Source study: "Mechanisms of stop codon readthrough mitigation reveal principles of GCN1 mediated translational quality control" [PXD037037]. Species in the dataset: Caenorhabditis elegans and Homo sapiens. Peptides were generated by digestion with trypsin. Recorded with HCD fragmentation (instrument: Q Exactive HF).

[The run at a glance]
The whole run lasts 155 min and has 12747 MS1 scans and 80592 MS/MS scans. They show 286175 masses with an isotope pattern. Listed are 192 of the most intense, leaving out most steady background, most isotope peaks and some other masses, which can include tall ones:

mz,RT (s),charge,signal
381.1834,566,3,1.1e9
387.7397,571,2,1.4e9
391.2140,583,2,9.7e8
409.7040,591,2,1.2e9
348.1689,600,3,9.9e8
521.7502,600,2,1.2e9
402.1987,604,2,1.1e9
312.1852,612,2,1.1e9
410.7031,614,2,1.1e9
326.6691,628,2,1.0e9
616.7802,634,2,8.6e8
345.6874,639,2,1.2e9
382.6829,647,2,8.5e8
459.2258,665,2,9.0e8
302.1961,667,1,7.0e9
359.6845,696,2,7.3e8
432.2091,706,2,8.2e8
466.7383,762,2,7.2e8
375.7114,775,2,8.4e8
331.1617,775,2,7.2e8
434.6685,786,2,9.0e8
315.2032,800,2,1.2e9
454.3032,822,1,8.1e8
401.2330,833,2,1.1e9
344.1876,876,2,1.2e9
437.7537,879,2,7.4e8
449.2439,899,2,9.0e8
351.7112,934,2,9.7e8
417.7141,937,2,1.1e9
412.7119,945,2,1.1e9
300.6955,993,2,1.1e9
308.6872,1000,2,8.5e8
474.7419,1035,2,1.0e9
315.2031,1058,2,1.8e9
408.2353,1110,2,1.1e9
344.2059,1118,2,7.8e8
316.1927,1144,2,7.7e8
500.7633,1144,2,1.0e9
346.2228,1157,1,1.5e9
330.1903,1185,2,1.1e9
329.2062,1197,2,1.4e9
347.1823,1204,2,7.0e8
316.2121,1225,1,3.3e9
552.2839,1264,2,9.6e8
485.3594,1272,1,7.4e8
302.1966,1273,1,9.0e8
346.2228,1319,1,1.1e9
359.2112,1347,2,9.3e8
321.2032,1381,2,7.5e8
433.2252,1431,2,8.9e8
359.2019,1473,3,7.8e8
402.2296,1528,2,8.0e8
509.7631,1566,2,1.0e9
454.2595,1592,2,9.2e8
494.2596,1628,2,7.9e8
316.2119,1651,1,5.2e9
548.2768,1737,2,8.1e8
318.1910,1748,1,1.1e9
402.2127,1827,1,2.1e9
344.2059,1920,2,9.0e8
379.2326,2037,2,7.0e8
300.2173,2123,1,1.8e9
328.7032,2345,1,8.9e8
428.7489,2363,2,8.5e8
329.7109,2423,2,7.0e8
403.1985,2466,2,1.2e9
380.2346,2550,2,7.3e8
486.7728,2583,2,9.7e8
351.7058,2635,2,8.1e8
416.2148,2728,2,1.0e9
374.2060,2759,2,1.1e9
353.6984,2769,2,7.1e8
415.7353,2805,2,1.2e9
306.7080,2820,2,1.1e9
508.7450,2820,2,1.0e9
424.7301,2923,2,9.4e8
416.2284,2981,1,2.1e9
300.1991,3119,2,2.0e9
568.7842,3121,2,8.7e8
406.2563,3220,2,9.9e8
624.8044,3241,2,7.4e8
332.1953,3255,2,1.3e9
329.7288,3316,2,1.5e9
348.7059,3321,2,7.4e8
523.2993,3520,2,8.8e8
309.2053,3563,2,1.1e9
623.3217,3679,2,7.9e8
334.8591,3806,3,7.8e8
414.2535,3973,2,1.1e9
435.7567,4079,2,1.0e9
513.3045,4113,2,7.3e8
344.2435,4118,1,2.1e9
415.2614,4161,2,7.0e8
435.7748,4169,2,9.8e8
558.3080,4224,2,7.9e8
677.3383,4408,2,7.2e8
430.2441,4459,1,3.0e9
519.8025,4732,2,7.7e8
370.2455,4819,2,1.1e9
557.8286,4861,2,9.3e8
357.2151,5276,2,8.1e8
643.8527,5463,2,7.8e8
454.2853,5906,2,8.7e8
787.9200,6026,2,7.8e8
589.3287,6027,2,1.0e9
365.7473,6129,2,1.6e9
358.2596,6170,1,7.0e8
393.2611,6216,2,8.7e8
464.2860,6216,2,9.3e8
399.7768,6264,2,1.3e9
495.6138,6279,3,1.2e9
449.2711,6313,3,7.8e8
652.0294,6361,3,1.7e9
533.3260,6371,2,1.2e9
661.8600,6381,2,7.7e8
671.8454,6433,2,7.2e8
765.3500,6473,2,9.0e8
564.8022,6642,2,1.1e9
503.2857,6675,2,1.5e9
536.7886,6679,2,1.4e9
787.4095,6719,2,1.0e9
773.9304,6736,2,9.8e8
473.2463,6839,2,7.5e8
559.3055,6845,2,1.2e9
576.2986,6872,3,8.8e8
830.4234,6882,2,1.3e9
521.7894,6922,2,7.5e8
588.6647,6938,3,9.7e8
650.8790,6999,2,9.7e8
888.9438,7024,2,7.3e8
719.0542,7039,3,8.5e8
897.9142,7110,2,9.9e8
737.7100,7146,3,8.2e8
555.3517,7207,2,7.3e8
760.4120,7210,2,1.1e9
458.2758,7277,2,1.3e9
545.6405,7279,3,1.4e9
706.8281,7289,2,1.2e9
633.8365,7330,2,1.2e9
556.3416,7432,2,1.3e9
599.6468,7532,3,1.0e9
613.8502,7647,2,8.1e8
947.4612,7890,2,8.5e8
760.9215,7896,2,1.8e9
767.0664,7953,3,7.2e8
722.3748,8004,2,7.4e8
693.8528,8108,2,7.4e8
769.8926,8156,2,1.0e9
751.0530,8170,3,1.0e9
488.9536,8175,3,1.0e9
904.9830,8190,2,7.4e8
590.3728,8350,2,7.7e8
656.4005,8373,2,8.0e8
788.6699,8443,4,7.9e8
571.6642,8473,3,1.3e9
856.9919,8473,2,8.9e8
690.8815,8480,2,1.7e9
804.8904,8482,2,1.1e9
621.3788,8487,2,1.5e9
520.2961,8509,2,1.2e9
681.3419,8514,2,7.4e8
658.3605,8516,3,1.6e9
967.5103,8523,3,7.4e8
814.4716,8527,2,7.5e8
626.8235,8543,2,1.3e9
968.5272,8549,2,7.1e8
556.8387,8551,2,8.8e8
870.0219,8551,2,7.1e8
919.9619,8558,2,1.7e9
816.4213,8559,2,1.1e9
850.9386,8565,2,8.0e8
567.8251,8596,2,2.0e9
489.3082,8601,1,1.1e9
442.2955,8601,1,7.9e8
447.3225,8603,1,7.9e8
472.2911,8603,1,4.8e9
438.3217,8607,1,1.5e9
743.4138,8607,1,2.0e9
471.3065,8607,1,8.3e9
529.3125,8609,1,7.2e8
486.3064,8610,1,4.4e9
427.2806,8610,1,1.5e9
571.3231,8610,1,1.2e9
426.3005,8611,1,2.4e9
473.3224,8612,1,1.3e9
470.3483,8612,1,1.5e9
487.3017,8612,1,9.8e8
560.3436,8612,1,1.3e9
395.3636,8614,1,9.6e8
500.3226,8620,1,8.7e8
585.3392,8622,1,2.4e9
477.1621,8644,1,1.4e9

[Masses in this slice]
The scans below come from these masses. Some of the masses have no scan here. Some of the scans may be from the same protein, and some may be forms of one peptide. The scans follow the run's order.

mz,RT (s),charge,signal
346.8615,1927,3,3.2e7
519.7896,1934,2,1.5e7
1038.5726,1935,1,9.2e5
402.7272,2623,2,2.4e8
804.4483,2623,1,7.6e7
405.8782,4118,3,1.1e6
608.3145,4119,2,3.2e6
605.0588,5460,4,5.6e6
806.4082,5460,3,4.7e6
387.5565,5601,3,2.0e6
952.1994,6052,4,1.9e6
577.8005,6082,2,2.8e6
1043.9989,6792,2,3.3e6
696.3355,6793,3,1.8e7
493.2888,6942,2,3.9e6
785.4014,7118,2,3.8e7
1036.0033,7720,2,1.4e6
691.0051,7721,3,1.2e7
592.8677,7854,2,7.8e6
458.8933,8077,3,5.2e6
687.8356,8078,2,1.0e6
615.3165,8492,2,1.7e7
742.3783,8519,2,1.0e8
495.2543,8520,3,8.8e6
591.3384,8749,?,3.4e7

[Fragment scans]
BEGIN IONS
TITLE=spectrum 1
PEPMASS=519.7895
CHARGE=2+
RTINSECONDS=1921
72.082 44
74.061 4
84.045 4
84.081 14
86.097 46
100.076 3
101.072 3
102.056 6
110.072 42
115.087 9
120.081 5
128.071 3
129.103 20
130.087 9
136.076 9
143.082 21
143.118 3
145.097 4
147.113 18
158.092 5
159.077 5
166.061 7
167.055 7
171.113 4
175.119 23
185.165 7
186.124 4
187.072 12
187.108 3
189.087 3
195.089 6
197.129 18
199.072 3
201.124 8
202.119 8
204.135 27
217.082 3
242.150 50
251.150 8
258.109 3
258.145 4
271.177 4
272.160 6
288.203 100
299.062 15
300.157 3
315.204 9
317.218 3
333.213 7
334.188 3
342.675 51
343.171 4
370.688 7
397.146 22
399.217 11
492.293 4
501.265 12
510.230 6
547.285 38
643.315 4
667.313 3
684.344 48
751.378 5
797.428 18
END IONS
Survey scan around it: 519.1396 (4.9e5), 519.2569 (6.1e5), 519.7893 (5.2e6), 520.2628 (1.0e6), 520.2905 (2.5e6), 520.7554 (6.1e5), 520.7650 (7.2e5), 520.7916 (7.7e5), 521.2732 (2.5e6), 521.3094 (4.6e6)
Best hit: AAVIHGSDLR [99%]
Protein: Sodium/potassium-transporting ATPase subunit alpha (eat-6, P90735)
Peak assignments:
  72.08 imm V
  86.10 imm L/I
  110.07 imm H
  115.09 a2
  143.08 b2
  143.12 AV-CO internal
  158.09 y1-NH3
  171.11 AV internal
  175.12 y1
  195.09 HG internal
  242.15 b3
  251.15 IH internal
  271.18 y2-NH3
  288.20 y2
  342.68 y6++
  397.15 HGSD internal
  399.22 y7++
  492.29 b5
  547.29 y5
  667.31 y6-NH3
  684.34 y6
  751.38 b8
  797.43 y7

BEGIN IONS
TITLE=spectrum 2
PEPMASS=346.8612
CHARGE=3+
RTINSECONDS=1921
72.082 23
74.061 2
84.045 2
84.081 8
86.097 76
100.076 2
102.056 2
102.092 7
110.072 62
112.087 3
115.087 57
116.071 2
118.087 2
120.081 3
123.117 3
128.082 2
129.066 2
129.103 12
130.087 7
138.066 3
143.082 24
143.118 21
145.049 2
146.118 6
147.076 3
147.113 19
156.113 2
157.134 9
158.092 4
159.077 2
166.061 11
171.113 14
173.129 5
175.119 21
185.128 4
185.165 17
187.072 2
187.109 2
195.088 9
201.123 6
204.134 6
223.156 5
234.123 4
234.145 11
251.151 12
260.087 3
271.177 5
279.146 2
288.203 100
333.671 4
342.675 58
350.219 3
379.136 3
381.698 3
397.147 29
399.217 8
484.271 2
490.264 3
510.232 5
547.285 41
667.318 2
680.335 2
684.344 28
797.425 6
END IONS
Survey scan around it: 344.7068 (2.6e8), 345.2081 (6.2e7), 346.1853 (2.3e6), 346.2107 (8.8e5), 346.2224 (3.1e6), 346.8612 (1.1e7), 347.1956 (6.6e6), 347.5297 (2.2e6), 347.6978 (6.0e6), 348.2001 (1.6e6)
The same neutral mass as scan 1, in a different charge state and at about the same time. Recurring here: scan 1's b2, y1, y2, y5, y6, y6++, y7 and y7++.
Best hit: AAVIHGSDLR [99%]
Protein: Sodium/potassium-transporting ATPase subunit alpha (eat-6, P90735)
Peak assignments:
  72.08 imm V
  86.10 imm L/I
  110.07 imm H
  112.09 imm R-NH3
  115.09 a2
  143.08 b2
  143.12 AV-CO internal
  158.09 y1-NH3
  171.11 AV internal
  175.12 y1
  195.09 HG internal
  223.16 IH-CO internal
  251.15 IH internal
  260.09 GSD internal
  271.18 y2-NH3
  288.20 y2
  333.67 y6-H2O++
  342.68 y6++
  350.22 VIH internal
  397.15 HGSD internal
  399.22 y7++
  484.27 y9++
  490.26 y4
  547.29 y5
  667.32 y6-NH3
  684.34 y6
  797.43 y7

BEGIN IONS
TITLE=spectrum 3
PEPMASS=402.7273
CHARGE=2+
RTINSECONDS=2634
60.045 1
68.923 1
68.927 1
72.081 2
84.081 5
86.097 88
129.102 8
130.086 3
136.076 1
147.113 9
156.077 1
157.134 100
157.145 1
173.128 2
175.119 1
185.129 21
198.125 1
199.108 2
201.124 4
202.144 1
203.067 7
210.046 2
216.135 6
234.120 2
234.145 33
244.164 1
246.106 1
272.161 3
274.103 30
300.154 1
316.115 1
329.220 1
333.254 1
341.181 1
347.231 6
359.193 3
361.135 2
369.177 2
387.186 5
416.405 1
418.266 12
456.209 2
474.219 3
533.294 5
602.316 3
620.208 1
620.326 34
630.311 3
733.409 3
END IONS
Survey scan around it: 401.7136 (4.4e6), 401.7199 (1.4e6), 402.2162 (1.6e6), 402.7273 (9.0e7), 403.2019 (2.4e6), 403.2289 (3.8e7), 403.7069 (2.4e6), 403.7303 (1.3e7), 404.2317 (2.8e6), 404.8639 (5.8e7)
Best hit: ALSDALSK [99%]
Protein: Oligomycin sensitivity conferral protein (atp-3, Q7JNG1)
Peak assignments:
  60.05 imm S
  84.08 imm K-NH3
  86.10 imm L/I
  129.10 y1-H2O
  130.09 y1-NH3
  147.11 y1
  157.13 a2
  185.13 b2
  201.12 y4-NH3++
  203.07 SD internal
  216.14 y2-H2O
  234.15 y2
  244.16 a3
  272.16 b3
  274.10 SDA internal
  300.15 DAL internal
  329.22 y3-H2O
  347.23 y3
  359.19 a4
  369.18 b4-H2O
  387.19 b4
  418.27 y4
  533.29 y5
  602.32 y6-H2O
  620.33 y6
  733.41 y7

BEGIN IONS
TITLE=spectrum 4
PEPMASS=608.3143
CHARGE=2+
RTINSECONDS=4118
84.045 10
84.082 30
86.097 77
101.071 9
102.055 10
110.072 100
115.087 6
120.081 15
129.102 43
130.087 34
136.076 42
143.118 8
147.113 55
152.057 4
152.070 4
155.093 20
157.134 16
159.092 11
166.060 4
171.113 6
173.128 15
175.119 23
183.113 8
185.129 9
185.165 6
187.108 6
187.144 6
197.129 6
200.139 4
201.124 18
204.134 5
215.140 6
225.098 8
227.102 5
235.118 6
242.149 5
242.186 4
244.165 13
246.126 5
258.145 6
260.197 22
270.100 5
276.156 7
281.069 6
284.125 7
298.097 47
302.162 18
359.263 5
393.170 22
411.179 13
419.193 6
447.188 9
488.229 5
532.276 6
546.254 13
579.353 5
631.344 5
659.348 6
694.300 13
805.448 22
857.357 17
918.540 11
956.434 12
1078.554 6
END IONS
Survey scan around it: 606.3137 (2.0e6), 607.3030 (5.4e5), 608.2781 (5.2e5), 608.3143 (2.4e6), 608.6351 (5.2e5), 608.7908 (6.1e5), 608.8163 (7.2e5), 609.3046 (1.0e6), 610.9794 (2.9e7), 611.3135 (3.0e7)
Best hit: HC(+57.02)LPEGYVLK [99%]
Protein: Zinc finger CCCH domain-containing protein 15 homolog (F27D4.4, Q93618)
Peak assignments:
  84.05 imm E-H2O
  84.08 imm K-NH3
  86.10 imm L/I
  102.06 imm E
  110.07 imm H
  129.10 y1-H2O
  130.09 y1-NH3
  136.08 imm Y
  147.11 y1
  227.10 PE internal
  242.19 y2-H2O
  260.20 y2
  270.10 a2
  284.13 PEG internal
  298.10 b2
  359.26 y3
  393.17 b3-H2O
  411.18 b3
  447.19 PEGY internal
  546.25 PEGYV internal
  579.35 y5
  694.30 b6
  805.45 y7
  857.36 b7
  918.54 y8
  956.43 b8
  1078.55 y9

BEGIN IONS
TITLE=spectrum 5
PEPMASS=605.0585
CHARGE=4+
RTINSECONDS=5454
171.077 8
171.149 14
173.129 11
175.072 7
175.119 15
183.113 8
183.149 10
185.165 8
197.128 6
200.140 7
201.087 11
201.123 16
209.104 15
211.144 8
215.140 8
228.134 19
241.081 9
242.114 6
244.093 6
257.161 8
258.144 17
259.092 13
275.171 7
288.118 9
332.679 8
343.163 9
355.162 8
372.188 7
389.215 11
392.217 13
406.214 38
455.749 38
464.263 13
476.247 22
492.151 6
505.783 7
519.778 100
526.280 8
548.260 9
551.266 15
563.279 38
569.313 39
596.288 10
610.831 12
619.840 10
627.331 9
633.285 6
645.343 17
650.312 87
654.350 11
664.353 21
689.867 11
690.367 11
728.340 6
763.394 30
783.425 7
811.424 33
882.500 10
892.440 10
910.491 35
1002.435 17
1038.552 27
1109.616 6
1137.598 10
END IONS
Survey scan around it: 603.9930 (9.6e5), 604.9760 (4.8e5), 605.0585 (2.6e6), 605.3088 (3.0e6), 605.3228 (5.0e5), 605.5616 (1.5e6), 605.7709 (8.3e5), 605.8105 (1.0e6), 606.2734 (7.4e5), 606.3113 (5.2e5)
Best hit: AHRGELFVQVTSAEELSSSNQK [99%]
Protein: Oligomycin sensitivity conferral protein (atp-3, Q7JNG1)
Peak assignments:
  173.13 VT-CO internal
  175.07 SS internal
  183.11 VT-H2O internal
  200.14 VQ-CO internal
  201.09 AE internal
  201.12 VT internal
  209.10 b2
  228.13 VQ internal
  241.08 EE-H2O internal
  257.16 y2-H2O
  258.14 y2-NH3
  259.09 EE internal
  275.17 y2
  288.12 SAE internal
  332.68 b6++
  372.19 y3-NH3
  389.22 y3
  406.21 b7++
  455.75 b8++
  476.25 y4
  519.78 b9++
  551.27 b5
  563.28 y5
  569.31 b10++
  610.83 b11-H2O++
  619.84 b11++
  633.29 y6-NH3
  650.31 y6
  654.35 b12-H2O++
  664.35 b6
  689.87 b13-H2O++
  690.37 b13-H2O++ iso1
  763.39 y7
  783.43 a7
  811.42 b7
  882.50 a8
  892.44 y8
  910.49 b8
  1038.55 b9

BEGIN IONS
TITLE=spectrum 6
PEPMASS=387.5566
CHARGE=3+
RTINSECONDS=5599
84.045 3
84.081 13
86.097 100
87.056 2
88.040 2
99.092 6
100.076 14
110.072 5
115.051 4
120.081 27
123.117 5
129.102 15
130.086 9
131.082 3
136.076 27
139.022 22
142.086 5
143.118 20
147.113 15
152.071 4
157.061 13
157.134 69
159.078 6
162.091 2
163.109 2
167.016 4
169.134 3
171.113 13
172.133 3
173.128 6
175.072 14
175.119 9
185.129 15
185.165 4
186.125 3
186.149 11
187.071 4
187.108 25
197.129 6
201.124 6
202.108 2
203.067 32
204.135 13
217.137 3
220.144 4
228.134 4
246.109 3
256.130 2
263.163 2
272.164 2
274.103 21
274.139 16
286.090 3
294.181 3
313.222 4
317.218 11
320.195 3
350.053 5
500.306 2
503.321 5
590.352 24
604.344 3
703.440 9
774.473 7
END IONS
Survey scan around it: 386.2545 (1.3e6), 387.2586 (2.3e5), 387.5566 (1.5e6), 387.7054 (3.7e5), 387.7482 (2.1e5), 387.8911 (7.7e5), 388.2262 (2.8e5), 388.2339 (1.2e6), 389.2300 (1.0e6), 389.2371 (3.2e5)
Relative to scan 3, the neutral mass is about 356.21 Da heavier. Shared peaks include scan 3's b2, b3 and y1. Moved by the same mass: scan 3's y2 to 590.35 (y5 here), y3 to 703.44 (y6 here), y4 to 774.47 (y7 here).
Best hit: ALSDALSK(+58.01)IGK [75%]
Protein: Oligomycin sensitivity conferral protein (atp-3, Q7JNG1), if the peptide is right
Peak assignments:
  84.08 imm K-NH3
  86.10 imm L/I
  88.04 imm D
  129.10 y1-H2O
  130.09 y1-NH3
  143.12 IG-CO internal
  147.11 y1
  157.13 a2
  159.08 DA-CO internal
  171.11 IG internal
  173.13 LS-CO internal
  175.07 SD-CO internal
  185.13 b2
  186.13 y2-H2O
  187.07 DA internal
  187.11 y2-NH3
  201.12 LS internal
  203.07 SD internal
  204.14 y2
  256.13 SK(+58.01)-H2O internal
  272.16 b3
  274.10 SDA internal
  274.14 SK(+58.01) internal
  317.22 y3
  500.31 LSK(+58.01)I internal
  503.32 y4
  590.35 y5
  703.44 y6
  774.47 y7

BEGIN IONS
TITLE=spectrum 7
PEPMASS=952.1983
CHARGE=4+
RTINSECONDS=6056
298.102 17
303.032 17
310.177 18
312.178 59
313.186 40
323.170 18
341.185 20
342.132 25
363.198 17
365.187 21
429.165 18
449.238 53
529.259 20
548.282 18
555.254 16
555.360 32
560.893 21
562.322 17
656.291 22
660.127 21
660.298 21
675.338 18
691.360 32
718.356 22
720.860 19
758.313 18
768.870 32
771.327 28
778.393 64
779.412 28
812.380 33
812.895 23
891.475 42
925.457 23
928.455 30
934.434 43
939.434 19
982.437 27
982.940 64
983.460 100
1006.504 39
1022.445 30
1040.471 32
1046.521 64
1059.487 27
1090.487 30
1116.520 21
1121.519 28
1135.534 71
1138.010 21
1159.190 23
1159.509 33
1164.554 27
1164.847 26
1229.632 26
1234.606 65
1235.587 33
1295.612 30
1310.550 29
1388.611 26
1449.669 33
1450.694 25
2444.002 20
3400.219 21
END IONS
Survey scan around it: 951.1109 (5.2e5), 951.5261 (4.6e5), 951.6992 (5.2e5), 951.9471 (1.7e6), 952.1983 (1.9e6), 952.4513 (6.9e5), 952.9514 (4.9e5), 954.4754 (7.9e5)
Best hit: ALQEGEISPARDDEITNPDESSSQVEDLSELHHR via the M+2 peak [98%]
Protein: C3H1-type domain-containing protein (mex-1, A0A8S4QD38)
Peak assignments:
  312.18 y2
  313.19 b3
  449.24 y3
  555.25 PARDD internal
  562.32 y4
  691.36 y5
  768.87 y13++
  778.39 y6
  812.38 y14++
  812.90 b15++
  891.48 y7
  925.46 b9
  934.43 y16++
  982.94 y17++
  1006.50 y8
  1059.49 y28+++
  1090.49 y19++
  1121.52 y30+++
  1135.53 y9
  1164.55 y31+++
  1164.85 b32+++
  1234.61 y10

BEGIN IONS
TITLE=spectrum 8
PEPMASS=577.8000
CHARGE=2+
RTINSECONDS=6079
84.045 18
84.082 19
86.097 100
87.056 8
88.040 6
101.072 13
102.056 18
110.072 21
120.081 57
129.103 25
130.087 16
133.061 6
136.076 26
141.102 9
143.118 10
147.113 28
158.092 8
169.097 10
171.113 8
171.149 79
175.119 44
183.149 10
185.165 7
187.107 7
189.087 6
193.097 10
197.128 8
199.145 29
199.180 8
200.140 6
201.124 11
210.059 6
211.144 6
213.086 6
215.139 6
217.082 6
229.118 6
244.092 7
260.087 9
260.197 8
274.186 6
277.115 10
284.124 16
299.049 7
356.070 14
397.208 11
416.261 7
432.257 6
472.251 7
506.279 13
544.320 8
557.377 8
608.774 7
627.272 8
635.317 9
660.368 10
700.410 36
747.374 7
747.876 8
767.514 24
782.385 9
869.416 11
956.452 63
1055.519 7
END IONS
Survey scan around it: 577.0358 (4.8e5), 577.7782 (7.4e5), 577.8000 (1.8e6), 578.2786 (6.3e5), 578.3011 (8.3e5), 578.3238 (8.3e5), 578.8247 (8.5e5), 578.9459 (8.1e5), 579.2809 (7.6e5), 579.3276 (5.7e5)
Best hit: VVSSFESIMR [99%]
Protein: Oligomycin sensitivity conferral protein (atp-3, Q7JNG1)
Peak assignments:
  84.05 imm E-H2O
  86.10 imm L/I
  102.06 imm E
  120.08 imm F
  158.09 y1-NH3
  169.10 VS-H2O internal
  171.15 a2
  175.12 y1
  187.11 VS internal
  189.09 ES-CO internal
  199.15 b2
  201.12 SI internal
  217.08 ES internal
  506.28 y4
  635.32 y5
  782.39 y6
  869.42 y7
  956.45 y8
  1055.52 y9

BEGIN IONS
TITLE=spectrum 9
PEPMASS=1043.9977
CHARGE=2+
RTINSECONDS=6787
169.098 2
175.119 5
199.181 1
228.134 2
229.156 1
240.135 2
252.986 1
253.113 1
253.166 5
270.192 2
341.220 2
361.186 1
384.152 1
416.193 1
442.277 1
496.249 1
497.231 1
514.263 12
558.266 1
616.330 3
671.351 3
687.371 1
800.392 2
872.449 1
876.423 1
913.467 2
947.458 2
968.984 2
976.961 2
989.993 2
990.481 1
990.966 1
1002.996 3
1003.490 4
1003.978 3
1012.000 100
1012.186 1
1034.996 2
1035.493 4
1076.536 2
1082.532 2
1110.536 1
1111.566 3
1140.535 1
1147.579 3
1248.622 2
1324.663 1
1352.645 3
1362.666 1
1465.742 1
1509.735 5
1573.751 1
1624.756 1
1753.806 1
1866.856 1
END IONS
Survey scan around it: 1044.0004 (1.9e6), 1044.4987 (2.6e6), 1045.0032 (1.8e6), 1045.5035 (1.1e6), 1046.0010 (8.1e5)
Best hit: LREDFNTAYLELGGM(+15.99)GER [99%]
Protein: Sodium/potassium-transporting ATPase subunit alpha (eat-6, P90735)
Peak assignments:
  175.12 y1
  228.13 LGG internal
  253.17 b2-NH3
  270.19 b2
  361.19 y3
  496.25 b4-H2O
  497.23 b4-NH3
  514.26 b4
  558.27 y6-CH4SO
  671.35 y7-CH4SO
  800.39 y8-CH4SO
  876.42 b7
  947.46 b8
  1012.00 precursor-CH4SO++
  1035.00 precursor-H2O++
  1035.49 precursor-NH3++
  1076.54 y10-CH4SO
  1082.53 a9
  1110.54 b9
  1140.54 y10
  1147.58 y11-CH4SO
  1248.62 y12-CH4SO
  1324.66 a11
  1352.65 b11
  1362.67 y13-CH4SO
  1465.74 b12
  1509.74 y14-CH4SO
  1573.75 y14
  1624.76 y15-CH4SO
  1753.81 y16-CH4SO

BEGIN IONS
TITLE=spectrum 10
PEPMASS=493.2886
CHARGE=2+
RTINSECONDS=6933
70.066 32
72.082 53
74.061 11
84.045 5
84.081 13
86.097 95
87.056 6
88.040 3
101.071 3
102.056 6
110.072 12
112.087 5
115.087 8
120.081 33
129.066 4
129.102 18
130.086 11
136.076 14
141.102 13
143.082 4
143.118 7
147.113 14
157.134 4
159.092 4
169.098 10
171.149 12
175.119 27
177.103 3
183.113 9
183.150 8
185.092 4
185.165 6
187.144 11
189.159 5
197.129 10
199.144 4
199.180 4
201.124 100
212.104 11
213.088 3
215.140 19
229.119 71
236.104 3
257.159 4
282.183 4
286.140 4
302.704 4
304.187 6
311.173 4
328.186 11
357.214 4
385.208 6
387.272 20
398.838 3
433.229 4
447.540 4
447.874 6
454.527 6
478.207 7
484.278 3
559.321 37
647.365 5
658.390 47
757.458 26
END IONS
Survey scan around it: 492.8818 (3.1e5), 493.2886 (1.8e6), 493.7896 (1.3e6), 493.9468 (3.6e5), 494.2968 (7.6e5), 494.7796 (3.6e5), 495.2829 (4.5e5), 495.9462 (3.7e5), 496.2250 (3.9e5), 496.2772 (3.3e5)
Best hit: DLVVGDLVR [99%]
Protein: a variant or close relative of Sodium/potassium-transporting ATPase subunit alpha (eat-6, P90735)
Peak assignments:
  72.08 imm V
  86.10 imm L/I
  88.04 a1
  112.09 imm R-NH3
  171.15 VV-CO internal
  175.12 y1
  199.14 VV internal
  201.12 a2
  229.12 b2
  257.16 y2-NH3
  286.14 GDL internal
  328.19 b3
  385.21 VGDL internal
  387.27 y3
  484.28 b5
  559.32 y5
  658.39 y6
  757.46 y7

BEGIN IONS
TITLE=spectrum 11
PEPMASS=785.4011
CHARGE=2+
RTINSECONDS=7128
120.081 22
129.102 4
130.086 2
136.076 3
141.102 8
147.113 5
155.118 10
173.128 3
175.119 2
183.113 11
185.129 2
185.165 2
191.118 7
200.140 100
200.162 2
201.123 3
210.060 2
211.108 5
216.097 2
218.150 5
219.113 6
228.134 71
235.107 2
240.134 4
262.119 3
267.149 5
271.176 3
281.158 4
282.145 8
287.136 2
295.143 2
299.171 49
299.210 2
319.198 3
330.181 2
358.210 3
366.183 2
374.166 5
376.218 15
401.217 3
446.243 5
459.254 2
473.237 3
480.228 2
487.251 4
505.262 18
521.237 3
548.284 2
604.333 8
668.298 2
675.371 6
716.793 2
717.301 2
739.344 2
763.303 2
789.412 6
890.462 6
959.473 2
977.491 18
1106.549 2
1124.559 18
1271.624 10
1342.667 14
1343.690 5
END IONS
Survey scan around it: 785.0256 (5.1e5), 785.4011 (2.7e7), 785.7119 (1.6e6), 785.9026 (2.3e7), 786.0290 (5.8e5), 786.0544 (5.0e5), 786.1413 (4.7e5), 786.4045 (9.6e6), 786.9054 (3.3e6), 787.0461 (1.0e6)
Best hit: NIAFFSTNAVEGTAK [99%]
Protein: Sodium/potassium-transporting ATPase subunit alpha (eat-6, P90735)
Peak assignments:
  120.08 imm F
  129.10 y1-H2O
  130.09 y1-NH3
  147.11 y1
  185.13 IA internal
  191.12 AF-CO internal
  200.14 a2
  201.12 y2-NH3
  211.11 b2-NH3
  216.10 TN internal
  218.15 y2
  219.11 AF internal
  228.13 b2
  235.11 FS internal
  267.15 FF-CO internal
  271.18 a3
  281.16 b3-H2O
  282.15 b3-NH3
  287.14 TNA internal
  295.14 FF internal
  299.17 b3
  319.20 y3
  358.21 y4-H2O
  366.18 AFF internal
  374.17 STNA internal
  376.22 y4
  446.24 b4
  487.25 y5-H2O
  505.26 y5
  604.33 y6
  675.37 y7
  789.41 y8
  890.46 y9
  959.47 y10-H2O
  977.49 y10
  1106.55 y11-H2O
  1124.56 y11
  1271.62 y12
  1342.67 y13

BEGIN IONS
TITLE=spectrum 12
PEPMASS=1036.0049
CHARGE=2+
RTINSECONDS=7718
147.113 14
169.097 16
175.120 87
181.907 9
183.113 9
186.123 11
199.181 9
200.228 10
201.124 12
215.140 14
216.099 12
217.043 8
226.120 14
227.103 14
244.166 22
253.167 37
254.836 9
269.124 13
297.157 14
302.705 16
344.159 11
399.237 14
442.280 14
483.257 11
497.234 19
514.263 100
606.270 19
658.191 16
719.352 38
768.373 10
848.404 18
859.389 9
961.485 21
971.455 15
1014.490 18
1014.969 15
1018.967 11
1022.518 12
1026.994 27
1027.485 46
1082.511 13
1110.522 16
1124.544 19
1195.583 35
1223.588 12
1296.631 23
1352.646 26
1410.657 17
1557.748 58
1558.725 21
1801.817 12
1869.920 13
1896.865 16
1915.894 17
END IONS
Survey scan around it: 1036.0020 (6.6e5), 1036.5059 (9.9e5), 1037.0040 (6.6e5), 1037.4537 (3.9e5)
Against scan 9, this peptide measures about 15.99 Da lighter. The peaks in common include that scan's b4, b9, b11 and y1. Shifted by that mass: scan 9's y10 to 1124.54, y14 to 1557.75.
Best hit: LREDFNTAYLELGGMGER [99%]
Protein: Sodium/potassium-transporting ATPase subunit alpha (eat-6, P90735)
Peak assignments:
  175.12 y1
  216.10 NT internal
  253.17 b2-NH3
  344.16 y3-NH3
  399.24 b3
  497.23 b4-NH3
  514.26 b4
  606.27 y6
  719.35 y7
  848.40 y8
  859.39 b7-NH3
  961.49 y9
  1026.99 precursor-H2O++
  1027.49 precursor-NH3++
  1110.52 b9
  1124.54 y10
  1195.58 y11
  1296.63 y12
  1352.65 b11
  1410.66 y13
  1557.75 y14
  1801.82 y16
  1896.87 b17

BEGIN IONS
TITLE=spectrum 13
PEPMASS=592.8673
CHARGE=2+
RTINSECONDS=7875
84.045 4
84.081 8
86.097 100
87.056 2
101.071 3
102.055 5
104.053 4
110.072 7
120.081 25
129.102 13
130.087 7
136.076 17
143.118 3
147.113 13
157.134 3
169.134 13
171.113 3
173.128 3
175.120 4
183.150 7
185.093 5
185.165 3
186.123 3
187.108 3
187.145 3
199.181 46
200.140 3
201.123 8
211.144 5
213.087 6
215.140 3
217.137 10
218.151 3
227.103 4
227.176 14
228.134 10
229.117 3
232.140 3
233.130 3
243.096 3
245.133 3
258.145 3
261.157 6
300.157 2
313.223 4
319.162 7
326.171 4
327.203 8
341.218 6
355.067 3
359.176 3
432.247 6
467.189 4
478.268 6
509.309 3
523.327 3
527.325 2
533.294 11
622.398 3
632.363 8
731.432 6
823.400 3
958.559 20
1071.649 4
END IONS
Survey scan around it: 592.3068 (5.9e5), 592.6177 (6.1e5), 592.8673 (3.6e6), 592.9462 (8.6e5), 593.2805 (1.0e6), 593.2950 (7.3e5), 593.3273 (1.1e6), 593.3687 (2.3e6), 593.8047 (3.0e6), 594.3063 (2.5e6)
Best hit: ILGGLVVTIGDK [99%]
Protein: Oligomycin sensitivity conferral protein (atp-3, Q7JNG1)
Peak assignments:
  84.08 imm K-NH3
  86.10 imm L/I
  129.10 y1-H2O
  130.09 y1-NH3
  143.12 LG-CO internal
  147.11 y1
  171.11 LG internal
  173.13 VT-CO internal
  187.15 TI-CO internal
  199.18 a2
  201.12 VT internal
  215.14 TI internal
  227.18 b2
  228.13 LGG internal
  313.22 a4
  319.16 y3
  327.20 GGLV internal
  341.22 b4
  432.25 y4
  527.33 y11-H2O++
  533.29 y5
  632.36 y6
  731.43 y7
  958.56 y10
  1071.65 y11

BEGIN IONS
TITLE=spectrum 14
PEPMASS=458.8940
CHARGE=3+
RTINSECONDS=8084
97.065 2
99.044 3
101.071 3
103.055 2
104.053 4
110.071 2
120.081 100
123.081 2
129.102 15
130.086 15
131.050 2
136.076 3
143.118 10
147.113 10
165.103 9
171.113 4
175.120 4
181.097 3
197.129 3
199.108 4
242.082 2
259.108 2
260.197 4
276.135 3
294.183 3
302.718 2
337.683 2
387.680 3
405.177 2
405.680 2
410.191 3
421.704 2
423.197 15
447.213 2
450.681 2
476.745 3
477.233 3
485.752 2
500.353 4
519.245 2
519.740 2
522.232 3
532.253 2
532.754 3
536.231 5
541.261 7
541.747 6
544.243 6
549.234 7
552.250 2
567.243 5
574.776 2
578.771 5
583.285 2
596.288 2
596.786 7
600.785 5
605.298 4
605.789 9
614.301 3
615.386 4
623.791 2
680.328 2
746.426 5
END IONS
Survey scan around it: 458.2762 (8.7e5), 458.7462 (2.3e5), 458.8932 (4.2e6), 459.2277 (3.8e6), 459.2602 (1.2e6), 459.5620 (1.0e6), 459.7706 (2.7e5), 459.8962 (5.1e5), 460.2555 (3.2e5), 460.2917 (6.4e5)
Best hit: FQEFVLDPTLK with a calcium ion in place of two protons (+37.947 Da); the site is not settled [90%]
Protein: Oligomycin sensitivity conferral protein (atp-3, Q7JNG1)
Peak assignments:
  101.07 imm Q
  120.08 imm F
  129.10 y1-H2O
  130.09 y1-NH3
  147.11 y1
  171.11 PT-CO internal
  181.10 PT-H2O internal
  199.11 PT internal
  259.11 b2-NH3
  260.20 y2
  276.14 b2
  405.18 b3
  476.75 y8-H2O++
  477.23 y8-NH3++
  485.75 y8++
  541.26 y9-H2O++
  552.25 b4
  605.30 y10-H2O++
  605.79 y10-NH3++
  614.30 y10++

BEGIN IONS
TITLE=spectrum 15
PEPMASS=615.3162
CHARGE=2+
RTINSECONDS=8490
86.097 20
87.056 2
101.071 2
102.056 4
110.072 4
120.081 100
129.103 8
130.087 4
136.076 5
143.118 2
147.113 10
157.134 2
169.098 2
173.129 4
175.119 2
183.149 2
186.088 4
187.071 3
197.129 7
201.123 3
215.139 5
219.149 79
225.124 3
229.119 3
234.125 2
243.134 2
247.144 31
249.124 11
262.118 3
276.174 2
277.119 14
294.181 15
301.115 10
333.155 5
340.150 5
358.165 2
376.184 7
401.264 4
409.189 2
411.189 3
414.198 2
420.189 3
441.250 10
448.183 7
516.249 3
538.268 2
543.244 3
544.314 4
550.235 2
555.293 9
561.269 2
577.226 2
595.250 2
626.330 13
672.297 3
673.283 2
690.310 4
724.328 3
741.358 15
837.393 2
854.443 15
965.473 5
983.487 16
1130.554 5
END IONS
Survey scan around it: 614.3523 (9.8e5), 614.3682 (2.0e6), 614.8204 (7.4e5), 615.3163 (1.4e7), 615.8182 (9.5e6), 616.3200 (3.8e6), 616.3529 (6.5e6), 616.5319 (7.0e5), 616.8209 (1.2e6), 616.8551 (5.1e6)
Best hit: VFEIDANFFK [99%]
Protein: Zinc finger CCCH domain-containing protein 15 homolog (F27D4.4, Q93618)
Peak assignments:
  86.10 imm L/I
  87.06 imm N
  102.06 imm E
  120.08 imm F
  129.10 y1-H2O
  130.09 y1-NH3
  147.11 y1
  186.09 AN internal
  187.07 DA internal
  201.12 ID-CO internal
  215.14 EI-CO internal
  219.15 a2
  225.12 EI-H2O internal
  229.12 ID internal
  234.13 NF-CO internal
  243.13 EI internal
  247.14 b2
  249.12 FE-CO internal
  262.12 NF internal
  276.17 y2-H2O
  277.12 FE internal
  294.18 y2
  301.12 DAN internal
  333.16 ANF internal
  376.18 b3
  409.19 NFF internal
  414.20 IDAN internal
  441.25 y3
  448.18 DANF internal
  538.27 y4-NH3
  555.29 y4
  626.33 y5
  724.33 y6-NH3
  741.36 y6
  854.44 y7
  965.47 y8-H2O
  983.49 y8
  1130.55 y9

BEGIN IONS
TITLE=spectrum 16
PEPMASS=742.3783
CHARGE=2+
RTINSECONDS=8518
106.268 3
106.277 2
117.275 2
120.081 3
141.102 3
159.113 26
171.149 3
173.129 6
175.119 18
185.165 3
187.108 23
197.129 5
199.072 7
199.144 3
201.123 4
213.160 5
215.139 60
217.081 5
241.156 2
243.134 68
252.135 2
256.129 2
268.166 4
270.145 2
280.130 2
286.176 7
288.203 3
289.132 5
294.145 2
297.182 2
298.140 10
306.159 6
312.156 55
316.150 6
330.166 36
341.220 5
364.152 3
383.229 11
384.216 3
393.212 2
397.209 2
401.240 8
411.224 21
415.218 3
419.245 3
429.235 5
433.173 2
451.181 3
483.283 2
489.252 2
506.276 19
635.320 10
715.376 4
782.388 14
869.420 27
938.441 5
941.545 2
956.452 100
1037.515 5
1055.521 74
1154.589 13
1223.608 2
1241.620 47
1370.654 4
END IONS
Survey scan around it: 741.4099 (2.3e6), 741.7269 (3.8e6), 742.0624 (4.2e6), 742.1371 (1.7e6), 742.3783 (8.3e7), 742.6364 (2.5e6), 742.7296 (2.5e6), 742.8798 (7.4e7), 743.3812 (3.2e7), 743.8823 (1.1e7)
Relative to scan 8, this peptide measures about 329.16 Da heavier. Shared peaks include scan 8's y1, y4, y5, y6, y7, y8 and y9.
Best hit: LESVVSSFESIMR [99%]
Protein: Oligomycin sensitivity conferral protein (atp-3, Q7JNG1)
Peak assignments:
  120.08 imm F
  159.11 SV-CO internal
  171.15 VV-CO internal
  173.13 SI-CO internal
  175.12 y1
  187.11 SV internal
  199.07 ES-H2O internal
  199.14 VV internal
  201.12 SI internal
  215.14 a2
  217.08 ES internal
  243.13 b2
  268.17 SVV-H2O internal
  286.18 SVV internal
  289.13 y2-NH3
  298.14 ESV-H2O internal
  306.16 y2
  312.16 b3-H2O
  316.15 ESV internal
  330.17 b3
  364.15 SFE internal
  401.24 a4
  411.22 b4-H2O
  415.22 ESVV internal
  419.25 y3
  429.24 b4
  451.18 SSFE internal
  489.25 y4-NH3
  506.28 y4
  635.32 y5
  782.39 y6
  869.42 y7
  938.44 y8-H2O
  956.45 y8
  1037.52 y9-H2O
  1055.52 y9
  1154.59 y10
  1223.61 y11-H2O
  1241.62 y11
  1370.65 y12

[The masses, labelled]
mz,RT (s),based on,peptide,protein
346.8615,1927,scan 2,AAVIHGSDLR,eat-6
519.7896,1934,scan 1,AAVIHGSDLR,eat-6
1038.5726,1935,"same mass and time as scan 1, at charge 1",AAVIHGSDLR,eat-6
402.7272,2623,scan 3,ALSDALSK,atp-3
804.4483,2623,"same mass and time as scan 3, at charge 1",ALSDALSK,atp-3
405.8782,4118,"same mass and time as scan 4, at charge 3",HC(+57.02)LPEGYVLK,F27D4.4
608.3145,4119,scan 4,HC(+57.02)LPEGYVLK,F27D4.4
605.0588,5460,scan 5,AHRGELFVQVTSAEELSSSNQK,atp-3
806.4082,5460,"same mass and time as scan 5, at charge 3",AHRGELFVQVTSAEELSSSNQK,atp-3
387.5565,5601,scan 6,ALSDALSK(+58.01)IGK (uncertain),"atp-3, if the peptide is right"
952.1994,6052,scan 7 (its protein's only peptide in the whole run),ALQEGEISPARDDEITNPDESSSQVEDLSELHHR via the M+2 peak,mex-1 (rests on one peptide)
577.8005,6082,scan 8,VVSSFESIMR,atp-3
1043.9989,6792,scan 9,LREDFNTAYLELGGM(+15.99)GER,eat-6
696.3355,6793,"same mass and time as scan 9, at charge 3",LREDFNTAYLELGGM(+15.99)GER,eat-6
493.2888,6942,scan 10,DLVVGDLVR,a variant or close relative of eat-6
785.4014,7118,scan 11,NIAFFSTNAVEGTAK,eat-6
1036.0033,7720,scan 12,LREDFNTAYLELGGMGER,eat-6
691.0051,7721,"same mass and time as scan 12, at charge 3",LREDFNTAYLELGGMGER,eat-6
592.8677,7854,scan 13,ILGGLVVTIGDK,atp-3
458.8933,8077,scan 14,FQEFVLDPTLK with a calcium ion in place of two protons (+37.947 Da) (unlocalised),atp-3
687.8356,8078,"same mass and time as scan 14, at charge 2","FQEFVLDPTLK and a calcium ion in place of two protons (+37.947 Da), position not fixed by the fragments",atp-3
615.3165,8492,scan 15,VFEIDANFFK,F27D4.4
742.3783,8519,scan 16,LESVVSSFESIMR,atp-3
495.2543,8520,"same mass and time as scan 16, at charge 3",LESVVSSFESIMR,atp-3
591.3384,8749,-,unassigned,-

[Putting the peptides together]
- Scans 1, 2, 9, 10, 11 and 12: 4 peptides of Sodium/potassium-transporting ATPase subunit alpha (eat-6, P90735) or of its close relatives.
- Scans 3, 5, 8, 13, 14 and 16: 6 peptides of Oligomycin sensitivity conferral protein (atp-3, Q7JNG1). These scans cover residues 89-99, 136-178 and 196-207 of its 228 residues. Scan 6 may belong here too.
- Scans 4 and 15: 2 peptides of Zinc finger CCCH domain-containing protein 15 homolog (F27D4.4, Q93618). These scans cover residues 196-205 and 315-324 of its 374 residues.